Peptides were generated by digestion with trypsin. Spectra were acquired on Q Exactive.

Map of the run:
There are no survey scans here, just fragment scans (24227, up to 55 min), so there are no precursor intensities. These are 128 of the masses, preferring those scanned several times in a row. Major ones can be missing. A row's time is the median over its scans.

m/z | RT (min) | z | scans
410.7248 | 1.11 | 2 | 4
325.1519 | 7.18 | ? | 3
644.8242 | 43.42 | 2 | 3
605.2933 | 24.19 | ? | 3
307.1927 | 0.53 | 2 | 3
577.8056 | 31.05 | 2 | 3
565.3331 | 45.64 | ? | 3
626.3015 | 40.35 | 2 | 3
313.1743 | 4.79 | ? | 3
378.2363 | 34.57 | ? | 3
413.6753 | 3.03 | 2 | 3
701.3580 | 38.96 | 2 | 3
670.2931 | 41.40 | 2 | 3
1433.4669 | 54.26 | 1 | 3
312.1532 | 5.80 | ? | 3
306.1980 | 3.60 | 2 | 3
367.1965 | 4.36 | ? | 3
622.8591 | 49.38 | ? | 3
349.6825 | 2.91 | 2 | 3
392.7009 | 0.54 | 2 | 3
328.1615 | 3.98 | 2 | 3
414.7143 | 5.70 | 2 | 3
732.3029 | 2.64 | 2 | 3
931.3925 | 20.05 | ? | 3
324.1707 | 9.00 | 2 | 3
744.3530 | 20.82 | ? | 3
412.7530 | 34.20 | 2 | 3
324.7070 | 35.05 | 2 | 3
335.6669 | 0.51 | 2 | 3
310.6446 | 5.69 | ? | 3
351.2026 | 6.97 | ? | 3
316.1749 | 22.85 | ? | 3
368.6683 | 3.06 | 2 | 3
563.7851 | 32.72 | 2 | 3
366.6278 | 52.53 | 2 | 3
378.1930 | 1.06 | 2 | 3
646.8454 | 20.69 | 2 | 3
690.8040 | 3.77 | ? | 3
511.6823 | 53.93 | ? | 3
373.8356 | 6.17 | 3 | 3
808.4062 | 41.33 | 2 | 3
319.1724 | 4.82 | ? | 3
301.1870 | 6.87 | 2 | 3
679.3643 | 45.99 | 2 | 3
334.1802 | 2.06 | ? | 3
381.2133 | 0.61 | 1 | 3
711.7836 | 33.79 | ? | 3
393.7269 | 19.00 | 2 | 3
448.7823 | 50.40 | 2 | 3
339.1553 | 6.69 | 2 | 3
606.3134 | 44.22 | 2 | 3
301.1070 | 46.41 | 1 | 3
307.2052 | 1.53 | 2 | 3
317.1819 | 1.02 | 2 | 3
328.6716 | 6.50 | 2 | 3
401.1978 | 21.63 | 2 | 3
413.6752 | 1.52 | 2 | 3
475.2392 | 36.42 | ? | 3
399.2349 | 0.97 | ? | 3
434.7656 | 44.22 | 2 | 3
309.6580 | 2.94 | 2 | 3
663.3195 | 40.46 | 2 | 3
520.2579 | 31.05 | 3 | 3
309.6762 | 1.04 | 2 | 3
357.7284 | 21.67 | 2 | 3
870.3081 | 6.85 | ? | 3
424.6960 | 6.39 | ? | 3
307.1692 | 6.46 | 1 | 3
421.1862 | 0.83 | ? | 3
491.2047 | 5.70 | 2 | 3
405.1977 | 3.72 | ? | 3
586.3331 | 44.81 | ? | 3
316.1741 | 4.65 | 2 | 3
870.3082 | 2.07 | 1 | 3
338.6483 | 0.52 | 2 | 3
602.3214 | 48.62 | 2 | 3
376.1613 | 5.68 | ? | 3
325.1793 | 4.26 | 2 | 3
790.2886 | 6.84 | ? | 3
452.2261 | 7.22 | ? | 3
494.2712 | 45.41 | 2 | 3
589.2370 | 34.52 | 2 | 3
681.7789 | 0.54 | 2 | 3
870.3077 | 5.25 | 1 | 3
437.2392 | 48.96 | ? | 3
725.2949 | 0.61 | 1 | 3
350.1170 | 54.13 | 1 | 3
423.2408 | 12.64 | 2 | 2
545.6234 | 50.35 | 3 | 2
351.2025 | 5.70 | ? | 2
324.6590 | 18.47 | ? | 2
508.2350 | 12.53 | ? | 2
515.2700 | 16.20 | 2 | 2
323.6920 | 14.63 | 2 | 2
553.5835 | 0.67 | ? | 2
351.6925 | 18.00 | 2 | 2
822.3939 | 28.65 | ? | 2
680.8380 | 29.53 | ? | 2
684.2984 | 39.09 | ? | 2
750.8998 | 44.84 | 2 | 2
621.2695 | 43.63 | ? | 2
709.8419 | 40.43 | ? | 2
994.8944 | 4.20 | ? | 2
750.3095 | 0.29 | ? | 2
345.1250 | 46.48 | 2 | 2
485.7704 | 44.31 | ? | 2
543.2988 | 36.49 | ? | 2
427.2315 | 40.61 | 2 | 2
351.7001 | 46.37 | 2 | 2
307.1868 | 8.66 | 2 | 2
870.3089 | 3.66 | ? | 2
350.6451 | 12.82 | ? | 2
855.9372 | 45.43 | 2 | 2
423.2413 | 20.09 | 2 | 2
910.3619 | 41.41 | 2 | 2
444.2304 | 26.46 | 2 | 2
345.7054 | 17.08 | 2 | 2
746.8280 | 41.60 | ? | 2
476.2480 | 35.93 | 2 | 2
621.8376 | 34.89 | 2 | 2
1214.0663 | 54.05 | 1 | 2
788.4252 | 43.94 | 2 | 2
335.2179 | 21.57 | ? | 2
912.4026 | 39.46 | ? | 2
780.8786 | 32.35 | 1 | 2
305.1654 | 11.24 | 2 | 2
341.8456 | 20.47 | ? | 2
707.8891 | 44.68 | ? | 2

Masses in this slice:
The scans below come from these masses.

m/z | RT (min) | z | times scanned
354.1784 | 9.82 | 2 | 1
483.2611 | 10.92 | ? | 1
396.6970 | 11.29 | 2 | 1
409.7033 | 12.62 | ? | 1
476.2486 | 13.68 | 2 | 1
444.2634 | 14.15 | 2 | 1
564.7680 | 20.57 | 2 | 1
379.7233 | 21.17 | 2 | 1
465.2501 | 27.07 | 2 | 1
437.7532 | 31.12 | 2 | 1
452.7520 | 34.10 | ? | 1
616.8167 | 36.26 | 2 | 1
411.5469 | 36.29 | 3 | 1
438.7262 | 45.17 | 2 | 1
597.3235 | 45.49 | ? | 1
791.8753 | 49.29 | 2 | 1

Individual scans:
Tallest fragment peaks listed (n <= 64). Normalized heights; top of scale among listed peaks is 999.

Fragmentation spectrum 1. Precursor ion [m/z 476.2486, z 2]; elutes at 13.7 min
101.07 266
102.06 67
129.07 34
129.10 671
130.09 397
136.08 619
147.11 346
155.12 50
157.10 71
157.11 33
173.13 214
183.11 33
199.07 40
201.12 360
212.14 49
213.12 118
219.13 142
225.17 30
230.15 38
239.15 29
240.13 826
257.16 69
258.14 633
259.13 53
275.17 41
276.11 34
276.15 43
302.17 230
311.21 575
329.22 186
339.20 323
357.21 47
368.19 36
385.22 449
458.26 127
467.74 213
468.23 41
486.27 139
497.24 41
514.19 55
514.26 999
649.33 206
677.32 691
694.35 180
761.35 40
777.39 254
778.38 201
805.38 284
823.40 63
Explained peaks: y1 +K at 147.11; y2 +Q at 275.17; b3 +RLD at 385.22; b4 +E at 514.26; b5 +Y at 677.32; b6 +Q at 805.38; y1-H2O at 129.10; y1-NH3 at 130.09; y2-H2O at 257.16; y2-NH3 at 258.14; b3-NH3 at 368.19; b4-NH3 at 497.24; a4 at 486.27; a5 at 649.33; a6 at 777.39; precursor-NH3(2+) at 467.74; imm. Q at 101.07; imm. E at 102.06; imm. Y at 136.08
Top candidate: RLDEYQK (probable)

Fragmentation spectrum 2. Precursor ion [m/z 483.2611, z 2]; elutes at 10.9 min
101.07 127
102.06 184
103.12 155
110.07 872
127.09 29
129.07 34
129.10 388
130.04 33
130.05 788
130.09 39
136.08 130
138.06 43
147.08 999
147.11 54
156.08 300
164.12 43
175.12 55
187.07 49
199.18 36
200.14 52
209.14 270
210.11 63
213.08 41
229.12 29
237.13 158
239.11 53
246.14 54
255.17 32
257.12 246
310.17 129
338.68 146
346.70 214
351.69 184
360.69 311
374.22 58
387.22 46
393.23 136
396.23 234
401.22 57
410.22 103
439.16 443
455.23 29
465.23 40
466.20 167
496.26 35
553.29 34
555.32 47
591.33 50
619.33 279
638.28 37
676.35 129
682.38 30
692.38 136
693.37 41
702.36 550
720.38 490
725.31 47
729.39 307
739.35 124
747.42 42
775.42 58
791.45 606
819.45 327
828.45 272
Explained peaks: y1 +Q at 147.08; y2 +V at 246.14; y6 at 729.39; y7 +V at 828.45; b2 +HV at 237.13; b3 +R at 393.23; b5 +PE at 619.33; b5(2+) at 310.17; b6 +T at 720.38; b6(2+) at 360.69; b7 +V at 819.45; b7(2+) at 410.22; y1-H2O at 129.07; y1-NH3 at 130.05; y2-NH3 at 229.12; b6-H2O at 702.36; b6-H2O(2+) at 351.69; b7-H2O(2+) at 401.22; a2 at 209.14; a5 at 591.33; a6 at 692.38; a7 at 791.45; imm. Q at 101.07; imm. E at 102.06; imm. H at 110.07
Top candidate: HVRPETVQ (secure)

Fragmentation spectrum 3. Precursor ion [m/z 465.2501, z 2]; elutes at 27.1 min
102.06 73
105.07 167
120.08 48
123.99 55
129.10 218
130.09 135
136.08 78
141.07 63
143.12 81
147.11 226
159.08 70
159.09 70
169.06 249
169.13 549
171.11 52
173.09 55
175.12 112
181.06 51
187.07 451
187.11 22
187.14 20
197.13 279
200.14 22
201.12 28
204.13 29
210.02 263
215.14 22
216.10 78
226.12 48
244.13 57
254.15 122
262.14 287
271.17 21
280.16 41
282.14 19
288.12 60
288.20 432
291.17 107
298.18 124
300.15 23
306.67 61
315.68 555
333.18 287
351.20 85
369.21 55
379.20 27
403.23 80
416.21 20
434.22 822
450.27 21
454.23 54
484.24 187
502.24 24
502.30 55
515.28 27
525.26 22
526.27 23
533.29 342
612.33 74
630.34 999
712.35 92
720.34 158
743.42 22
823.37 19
Explained peaks: y1 +K at 147.11; y2 +D at 262.14; y3 +A at 333.18; y4 +T at 434.22; y5 +V at 533.29; y6 +P at 630.34; y6(2+) at 315.68; y7 +L at 743.42; b2 +EG at 187.07; b3 +L at 300.15; y1-H2O at 129.10; y1-NH3 at 130.09; y2-H2O at 244.13; y4-H2O at 416.21; y5-H2O at 515.28; y6-H2O at 612.33; y6-H2O(2+) at 306.67; b2-H2O at 169.06; b3-H2O at 282.14; b4-H2O at 379.20; a1 at 102.06; a2 at 159.08; int(GL-CO) at 143.12; int(PV-CO) at 169.13; int(GL) at 171.11; int(TA) at 173.09; int(PV) at 197.13; int(VT) at 201.12; int(PVT-H2O) at 280.16; int(TAD) at 288.12; int(PVT) at 298.18; int(PVTA) at 369.21; int(PVTAD) at 484.24
Top candidate: EGLPVTADK (secure)

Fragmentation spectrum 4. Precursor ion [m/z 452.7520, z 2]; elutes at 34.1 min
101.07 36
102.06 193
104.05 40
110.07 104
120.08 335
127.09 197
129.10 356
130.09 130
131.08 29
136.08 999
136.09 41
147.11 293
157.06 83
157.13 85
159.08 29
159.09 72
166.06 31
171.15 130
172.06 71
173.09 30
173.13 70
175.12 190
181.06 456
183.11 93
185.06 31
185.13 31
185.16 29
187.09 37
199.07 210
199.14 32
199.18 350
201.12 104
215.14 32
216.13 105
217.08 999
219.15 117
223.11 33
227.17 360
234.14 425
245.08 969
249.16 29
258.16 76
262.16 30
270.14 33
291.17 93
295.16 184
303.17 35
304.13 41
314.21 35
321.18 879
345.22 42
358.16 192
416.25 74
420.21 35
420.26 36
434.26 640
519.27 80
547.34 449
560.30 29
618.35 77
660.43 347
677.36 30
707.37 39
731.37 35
Explained peaks: y1 +K at 147.11; y2 +S at 234.14; y3 +S at 321.18; y4 +I at 434.26; y5 +I at 547.34; y6 +L at 660.43; b2 +DE at 245.08; b3 +L at 358.16; y1-H2O at 129.10; y1-NH3 at 130.09; y2-H2O at 216.13; y3-H2O at 303.17; y4-H2O at 416.25; a2 at 217.08; int(IS-CO) at 173.13; int(IS-H2O) at 183.11; int(LI-CO) at 199.18; int(IS) at 201.12; int(LI) at 227.17; int(IIS) at 314.21; imm. E at 102.06
Top candidate: DELIISSK (secure)

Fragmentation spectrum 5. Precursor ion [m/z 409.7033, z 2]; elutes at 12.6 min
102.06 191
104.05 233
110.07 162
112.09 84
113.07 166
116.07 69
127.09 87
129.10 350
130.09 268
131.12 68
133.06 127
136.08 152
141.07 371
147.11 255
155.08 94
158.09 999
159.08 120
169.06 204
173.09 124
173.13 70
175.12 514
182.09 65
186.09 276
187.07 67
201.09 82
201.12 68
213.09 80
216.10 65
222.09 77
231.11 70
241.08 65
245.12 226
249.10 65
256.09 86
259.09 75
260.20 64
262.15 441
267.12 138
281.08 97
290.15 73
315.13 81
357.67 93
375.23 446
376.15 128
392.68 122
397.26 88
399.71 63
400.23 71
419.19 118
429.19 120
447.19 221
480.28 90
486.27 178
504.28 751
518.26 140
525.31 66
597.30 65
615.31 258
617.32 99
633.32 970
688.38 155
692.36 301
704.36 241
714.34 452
Explained peaks: y1 +R at 175.12; y2 +S at 262.15; y3 +I at 375.23; y4 +E at 504.28; y5 +E at 633.32; y6 +A at 704.36; b2 +NA at 186.09; b3 +E at 315.13; y2-NH3 at 245.12; y4-H2O at 486.27; y5-H2O at 615.31; b2-NH3 at 169.06; a2 at 158.09; int(AE-CO) at 173.09; int(IS-CO) at 173.13; int(AE) at 201.09; int(IS) at 201.12; int(EE-H2O) at 241.08; int(EE) at 259.09; imm. E at 102.06; imm. R-NH3 at 112.09
Top candidate: NAEEISR (secure)

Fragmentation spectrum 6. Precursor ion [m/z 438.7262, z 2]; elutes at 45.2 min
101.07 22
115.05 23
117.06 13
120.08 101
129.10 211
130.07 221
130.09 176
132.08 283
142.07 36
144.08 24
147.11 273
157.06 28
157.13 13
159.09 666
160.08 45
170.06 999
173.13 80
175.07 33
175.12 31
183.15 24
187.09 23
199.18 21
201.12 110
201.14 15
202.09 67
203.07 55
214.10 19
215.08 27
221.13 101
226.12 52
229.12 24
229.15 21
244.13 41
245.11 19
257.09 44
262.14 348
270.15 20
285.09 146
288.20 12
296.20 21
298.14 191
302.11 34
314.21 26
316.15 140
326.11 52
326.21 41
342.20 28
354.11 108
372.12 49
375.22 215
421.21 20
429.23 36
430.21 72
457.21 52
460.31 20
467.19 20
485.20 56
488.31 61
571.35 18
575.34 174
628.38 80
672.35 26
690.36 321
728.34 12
Explained peaks: y1 +K at 147.11; y2 +D at 262.14; y3 +L at 375.22; y4 +L at 488.31; y5 +S at 575.34; y6 +D at 690.36; b2 +WD at 302.11; y1-H2O at 129.10; y1-NH3 at 130.09; y2-H2O at 244.13; y2-NH3 at 245.11; y6-H2O at 672.35; precursor-NH3(2+) at 430.21; int(SLL-H2O) at 296.20; int(DSL-H2O) at 298.14; int(SLL) at 314.21; int(DSL) at 316.15; int(LLD) at 342.20; int(DSLL) at 429.23; imm. W at 159.09
Top candidate: WDSLLDK (secure)

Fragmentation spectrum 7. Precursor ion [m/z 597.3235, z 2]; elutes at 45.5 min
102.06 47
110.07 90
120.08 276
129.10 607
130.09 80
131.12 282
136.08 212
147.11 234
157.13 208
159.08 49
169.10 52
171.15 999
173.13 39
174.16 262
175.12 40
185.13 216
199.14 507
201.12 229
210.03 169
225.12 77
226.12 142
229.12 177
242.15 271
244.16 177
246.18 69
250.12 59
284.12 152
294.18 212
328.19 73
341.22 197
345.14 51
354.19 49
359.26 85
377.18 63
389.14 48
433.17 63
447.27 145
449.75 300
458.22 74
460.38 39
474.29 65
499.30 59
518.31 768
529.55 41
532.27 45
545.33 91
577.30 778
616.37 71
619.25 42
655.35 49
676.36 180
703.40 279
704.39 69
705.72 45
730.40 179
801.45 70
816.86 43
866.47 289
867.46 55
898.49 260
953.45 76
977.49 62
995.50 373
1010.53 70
Explained peaks: y1 +K at 147.11; y2 +V at 246.18; y3 +L at 359.26; y4 +D at 474.29; y5 +A at 545.33; y6 +A at 616.37; y7 +S at 703.40; y8 +Y at 866.47; y9 +E at 995.50; b2 +VV at 199.14; b3 +E at 328.19; y1-H2O at 129.10; y1-NH3 at 130.09; y9-H2O at 977.49; a2 at 171.15; int(SAAD) at 345.14; imm. E at 102.06; imm. Y at 136.08
Top candidate: VVEYSAADLVK (secure)

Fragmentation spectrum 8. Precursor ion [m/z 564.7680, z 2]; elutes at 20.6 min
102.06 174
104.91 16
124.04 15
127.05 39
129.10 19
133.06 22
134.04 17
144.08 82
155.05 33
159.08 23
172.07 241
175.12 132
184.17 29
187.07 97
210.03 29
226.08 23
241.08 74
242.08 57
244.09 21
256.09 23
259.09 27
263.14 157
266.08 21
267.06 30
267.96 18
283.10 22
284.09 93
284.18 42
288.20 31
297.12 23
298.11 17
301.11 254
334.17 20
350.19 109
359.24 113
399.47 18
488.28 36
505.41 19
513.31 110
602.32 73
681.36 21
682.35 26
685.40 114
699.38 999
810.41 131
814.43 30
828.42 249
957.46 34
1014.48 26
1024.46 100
Explained peaks: y1 +R at 175.12; y2 +L at 288.20; y3 +A at 359.24; y4 +E at 488.28; y5 +N at 602.32; y6 +P at 699.38; y6(2+) at 350.19; y7 +E at 828.42; y8 +E at 957.46; y9 +G at 1014.48; b2 +NG at 172.07; b3 +E at 301.11; y6-H2O at 681.36; y6-NH3 at 682.35; y7-H2O at 810.41; b2-NH3 at 155.05; b3-H2O at 283.10; b3-NH3 at 284.09; a2 at 144.08; int(GE-CO) at 159.08; int(GE) at 187.07; int(NE-H2O) at 226.08; int(EE-H2O) at 241.08; int(NE) at 244.09; int(EE) at 259.09; imm. E at 102.06
Top candidate: NGEEPNEALR (secure)

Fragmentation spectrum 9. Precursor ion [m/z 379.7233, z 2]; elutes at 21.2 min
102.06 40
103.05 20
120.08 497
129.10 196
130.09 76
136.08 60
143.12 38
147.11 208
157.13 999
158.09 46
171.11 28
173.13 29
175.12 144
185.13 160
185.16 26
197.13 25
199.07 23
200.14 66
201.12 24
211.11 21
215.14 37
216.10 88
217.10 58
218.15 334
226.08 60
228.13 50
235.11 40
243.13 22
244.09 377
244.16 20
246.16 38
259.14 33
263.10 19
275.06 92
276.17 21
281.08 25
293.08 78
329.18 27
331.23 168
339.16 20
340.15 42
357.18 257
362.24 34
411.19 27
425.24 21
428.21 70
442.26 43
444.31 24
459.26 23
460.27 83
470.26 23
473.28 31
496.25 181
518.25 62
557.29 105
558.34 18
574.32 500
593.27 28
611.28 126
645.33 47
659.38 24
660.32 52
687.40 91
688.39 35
Explained peaks: y1 +K at 147.11; y2 +A at 218.15; y3 +I at 331.23; y4 +E at 460.27; y5 +N at 574.32; y6 +L at 687.40; b2 +AL at 185.13; b4 +NE at 428.21; y1-H2O at 129.10; y1-NH3 at 130.09; y2-H2O at 200.14; y2-NH3 at 201.12; y4-H2O at 442.26; y5-NH3 at 557.29; b4-NH3 at 411.19; a2 at 157.13; int(EI-CO) at 215.14; int(NE-CO) at 216.10; int(NE-H2O) at 226.08; int(LN) at 228.13; int(EI) at 243.13; int(NE) at 244.09; int(LNE-H2O) at 339.16; int(LNE) at 357.18; int(LNEI) at 470.26; imm. E at 102.06
Top candidate: ALNEIAK (secure)

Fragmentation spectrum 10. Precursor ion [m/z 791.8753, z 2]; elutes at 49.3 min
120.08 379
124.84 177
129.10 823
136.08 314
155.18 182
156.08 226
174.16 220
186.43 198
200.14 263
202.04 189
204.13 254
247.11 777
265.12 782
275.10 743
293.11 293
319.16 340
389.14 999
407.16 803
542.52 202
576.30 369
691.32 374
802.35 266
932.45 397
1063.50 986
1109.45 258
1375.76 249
Explained peaks: y2 +GK at 204.13; y3 +D at 319.16; y6 +GTV at 576.30; y7 +D at 691.32; y10 +MLQ at 1063.50; b2 +EY at 293.11; b3 +N at 407.16; y1-H2O at 129.10; y8-NH3 at 802.35; b2-H2O at 275.10; b3-H2O at 389.14; a2 at 265.12; imm. Y at 136.08
Top candidate: EYNIMLQDGTVDGK (secure)

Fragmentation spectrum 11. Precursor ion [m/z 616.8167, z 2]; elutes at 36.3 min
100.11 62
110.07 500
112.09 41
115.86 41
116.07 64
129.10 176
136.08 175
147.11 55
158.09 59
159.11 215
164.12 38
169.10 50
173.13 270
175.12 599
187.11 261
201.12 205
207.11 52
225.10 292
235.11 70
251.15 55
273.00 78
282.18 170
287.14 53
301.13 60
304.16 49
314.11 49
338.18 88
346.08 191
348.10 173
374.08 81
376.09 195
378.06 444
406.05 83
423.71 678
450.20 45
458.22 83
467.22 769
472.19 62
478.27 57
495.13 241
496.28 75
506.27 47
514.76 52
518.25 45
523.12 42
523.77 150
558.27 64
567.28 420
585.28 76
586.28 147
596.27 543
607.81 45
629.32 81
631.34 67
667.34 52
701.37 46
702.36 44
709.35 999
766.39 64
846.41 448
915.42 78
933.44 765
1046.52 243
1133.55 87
Explained peaks: y1 +R at 175.12; y2 +E at 304.16; y3 +Y at 467.22; y4 +E at 596.27; y5 +L at 709.35; y6 +H at 846.41; y6(2+) at 423.71; y7 +S at 933.44; y8 +L at 1046.52; y8(2+) at 523.77; y9 +S at 1133.55; y9(2+) at 567.28; b2 +VS at 187.11; y1-NH3 at 158.09; y2-NH3 at 287.14; y3-NH3 at 450.20; y7-H2O at 915.42; y7-H2O(2+) at 458.22; y8-H2O(2+) at 514.76; y9-H2O(2+) at 558.27; b2-H2O at 169.10; b3-H2O at 282.18; b5-H2O at 506.27; a2 at 159.11; precursor-H2O(2+) at 607.81; int(SL-CO) at 173.13; int(SL) at 201.12; int(SH) at 225.10; int(LSH) at 338.18; imm. H at 110.07; imm. R-NH3 at 112.09; imm. Y at 136.08
Top candidate: VSLSHLEYER (secure)

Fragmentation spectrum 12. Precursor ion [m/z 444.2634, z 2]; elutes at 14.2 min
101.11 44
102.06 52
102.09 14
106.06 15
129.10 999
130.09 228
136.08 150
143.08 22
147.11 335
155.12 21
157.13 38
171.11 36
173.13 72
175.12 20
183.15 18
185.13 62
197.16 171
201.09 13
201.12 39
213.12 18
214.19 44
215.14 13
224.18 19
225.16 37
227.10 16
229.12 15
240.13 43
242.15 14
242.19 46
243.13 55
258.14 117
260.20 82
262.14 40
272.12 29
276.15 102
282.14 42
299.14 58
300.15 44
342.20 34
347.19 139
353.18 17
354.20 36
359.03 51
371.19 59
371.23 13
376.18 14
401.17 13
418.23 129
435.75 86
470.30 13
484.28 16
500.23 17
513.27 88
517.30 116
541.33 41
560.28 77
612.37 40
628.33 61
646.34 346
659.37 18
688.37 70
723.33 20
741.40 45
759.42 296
Explained peaks: y1 +K at 147.11; y2 +E at 276.15; y3 +A at 347.19; y4 +A at 418.23; y5 +V at 517.30; y6 +E at 646.34; y7 +I at 759.42; b2 +KI at 242.19; b3 +E at 371.23; b4 +V at 470.30; b5 +A at 541.33; b6 +A at 612.37; y1-H2O at 129.10; y1-NH3 at 130.09; y2-H2O at 258.14; y6-H2O at 628.33; b2-H2O at 224.18; b2-NH3 at 225.16; b3-NH3 at 354.20; a1 at 101.11; a2 at 214.19; precursor-NH3(2+) at 435.75; int(AA) at 143.08; int(VA) at 171.11; int(AE) at 201.09; int(EV-CO) at 201.12; int(IE-CO) at 215.14; int(EV) at 229.12; int(VAA) at 242.15; int(IE) at 243.13; int(AAE) at 272.12; int(IEV) at 342.20; int(EVAA) at 371.19; imm. E at 102.06
Top candidate: KIEVAAEK (secure)

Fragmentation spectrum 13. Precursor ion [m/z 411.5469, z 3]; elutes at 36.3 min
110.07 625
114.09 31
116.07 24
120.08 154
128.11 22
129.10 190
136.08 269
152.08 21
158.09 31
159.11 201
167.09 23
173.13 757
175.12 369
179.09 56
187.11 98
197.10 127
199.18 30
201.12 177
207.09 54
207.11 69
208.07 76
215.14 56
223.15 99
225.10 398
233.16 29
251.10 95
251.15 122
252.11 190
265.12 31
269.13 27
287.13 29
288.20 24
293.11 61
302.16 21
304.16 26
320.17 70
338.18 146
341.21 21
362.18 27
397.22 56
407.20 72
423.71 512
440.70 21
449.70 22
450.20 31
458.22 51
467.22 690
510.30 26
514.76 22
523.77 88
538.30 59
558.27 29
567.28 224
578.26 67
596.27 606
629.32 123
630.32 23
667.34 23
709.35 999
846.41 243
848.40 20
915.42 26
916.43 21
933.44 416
The same neutral mass as scan 11, in a different charge state and at about the same time. Recurring here: scan 11's y3, y4, y5, y6, y6(2+), y7, y8(2+) and y9(2+).
Explained peaks: y1 +R at 175.12; y2 +E at 304.16; y3 +Y at 467.22; y4 +E at 596.27; y5 +L at 709.35; y6 +H at 846.41; y6(2+) at 423.71; y7 +S at 933.44; y8(2+) +L at 523.77; y9(2+) +S at 567.28; b2 +VS at 187.11; y1-NH3 at 158.09; y2-NH3 at 287.13; y3-NH3 at 450.20; y4-H2O at 578.26; y7-H2O(2+) at 458.22; y8-H2O(2+) at 514.76; y9-H2O(2+) at 558.27; a2 at 159.11; int(SL-CO) at 173.13; int(SH-CO) at 197.10; int(SL) at 201.12; int(SH-H2O) at 207.09; int(HL-CO) at 223.15; int(SH) at 225.10; int(HL) at 251.15; int(EY-CO) at 265.12; int(EY) at 293.11; int(LSH-H2O) at 320.17; int(LSH) at 338.18; imm. H at 110.07; imm. Y at 136.08
Top candidate: VSLSHLEYER (secure)

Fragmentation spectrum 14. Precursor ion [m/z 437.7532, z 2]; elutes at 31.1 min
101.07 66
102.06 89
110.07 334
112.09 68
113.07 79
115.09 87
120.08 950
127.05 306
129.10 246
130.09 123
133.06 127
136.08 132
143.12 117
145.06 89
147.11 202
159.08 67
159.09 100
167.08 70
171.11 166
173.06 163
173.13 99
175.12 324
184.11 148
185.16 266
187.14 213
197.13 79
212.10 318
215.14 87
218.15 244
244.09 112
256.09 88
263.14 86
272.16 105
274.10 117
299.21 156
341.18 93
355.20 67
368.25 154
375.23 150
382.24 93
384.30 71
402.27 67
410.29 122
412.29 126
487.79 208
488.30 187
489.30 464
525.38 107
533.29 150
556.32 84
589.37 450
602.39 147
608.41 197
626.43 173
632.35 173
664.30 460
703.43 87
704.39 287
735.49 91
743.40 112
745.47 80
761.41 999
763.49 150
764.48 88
Explained peaks: y1 +R at 175.12; y3 +TV at 375.23; y5 +TL at 589.37; y6 +D at 704.39; y7 +G at 761.41; b2 +IG at 171.11; y7-H2O at 743.40; a2 at 143.12; int(GDT-H2O) at 256.09; int(GDT) at 274.10; imm. R-NH3 at 112.09
Top candidate: IGDTLTVR (secure)

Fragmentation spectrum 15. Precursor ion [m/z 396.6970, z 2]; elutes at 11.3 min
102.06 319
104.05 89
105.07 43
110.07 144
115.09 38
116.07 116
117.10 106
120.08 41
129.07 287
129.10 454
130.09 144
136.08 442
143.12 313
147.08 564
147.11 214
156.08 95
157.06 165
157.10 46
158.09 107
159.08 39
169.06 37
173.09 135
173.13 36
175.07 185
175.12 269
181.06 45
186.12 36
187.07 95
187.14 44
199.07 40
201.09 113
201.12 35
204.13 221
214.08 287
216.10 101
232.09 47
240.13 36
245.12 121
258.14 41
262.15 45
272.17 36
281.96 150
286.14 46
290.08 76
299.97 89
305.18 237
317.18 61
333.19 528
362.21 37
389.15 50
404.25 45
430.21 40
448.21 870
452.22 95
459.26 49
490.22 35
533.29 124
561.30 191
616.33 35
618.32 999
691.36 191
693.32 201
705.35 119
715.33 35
Explained peaks: nothing assigned
Top candidate: unknown

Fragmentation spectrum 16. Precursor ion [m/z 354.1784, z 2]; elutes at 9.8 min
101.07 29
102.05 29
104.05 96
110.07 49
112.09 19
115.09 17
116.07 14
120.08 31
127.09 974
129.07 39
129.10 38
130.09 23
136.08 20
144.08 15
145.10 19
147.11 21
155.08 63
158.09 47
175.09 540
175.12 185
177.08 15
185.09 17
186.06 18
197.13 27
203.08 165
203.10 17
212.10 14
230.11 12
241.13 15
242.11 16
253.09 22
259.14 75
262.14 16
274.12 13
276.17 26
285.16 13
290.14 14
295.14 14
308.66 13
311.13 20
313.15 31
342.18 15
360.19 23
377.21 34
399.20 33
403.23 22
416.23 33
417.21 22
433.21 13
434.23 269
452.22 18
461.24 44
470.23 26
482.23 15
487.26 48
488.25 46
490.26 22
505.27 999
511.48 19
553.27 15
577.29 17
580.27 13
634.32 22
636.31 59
Explained peaks: y1 +R at 175.12; y2 +T at 276.17; y3 +T at 377.21; y4 +G at 434.23; y5 +A at 505.27; y6 +M at 636.31; b2 +AM at 203.08; b3 +A at 274.12; y1-NH3 at 158.09; y2-NH3 at 259.14; y3-NH3 at 360.19; y4-H2O at 416.23; y4-NH3 at 417.21; y5-H2O at 487.26; y5-NH3 at 488.25; a2 at 175.09; int(AG-CO) at 101.07; int(AG) at 129.07; int(TT-H2O) at 185.09; int(TT) at 203.10; int(AGT-H2O) at 212.10; int(AGT) at 230.11; imm. M at 104.05; imm. R-NH3 at 112.09
Top candidate: AMAGTTR (secure)

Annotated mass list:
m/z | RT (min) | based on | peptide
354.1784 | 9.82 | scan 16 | AMAGTTR
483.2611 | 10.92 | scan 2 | HVRPETVQ
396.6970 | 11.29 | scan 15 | unassigned
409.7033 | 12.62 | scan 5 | NAEEISR
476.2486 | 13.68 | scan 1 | RLDEYQK
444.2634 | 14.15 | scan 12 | KIEVAAEK
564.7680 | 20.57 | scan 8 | NGEEPNEALR
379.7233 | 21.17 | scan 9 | ALNEIAK
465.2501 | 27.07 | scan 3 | EGLPVTADK
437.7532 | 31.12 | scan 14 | IGDTLTVR
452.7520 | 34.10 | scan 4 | DELIISSK
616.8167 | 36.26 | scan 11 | VSLSHLEYER
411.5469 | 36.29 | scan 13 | VSLSHLEYER
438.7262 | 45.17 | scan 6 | WDSLLDK
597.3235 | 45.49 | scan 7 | VVEYSAADLVK
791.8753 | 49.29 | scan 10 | EYNIMLQDGTVDGK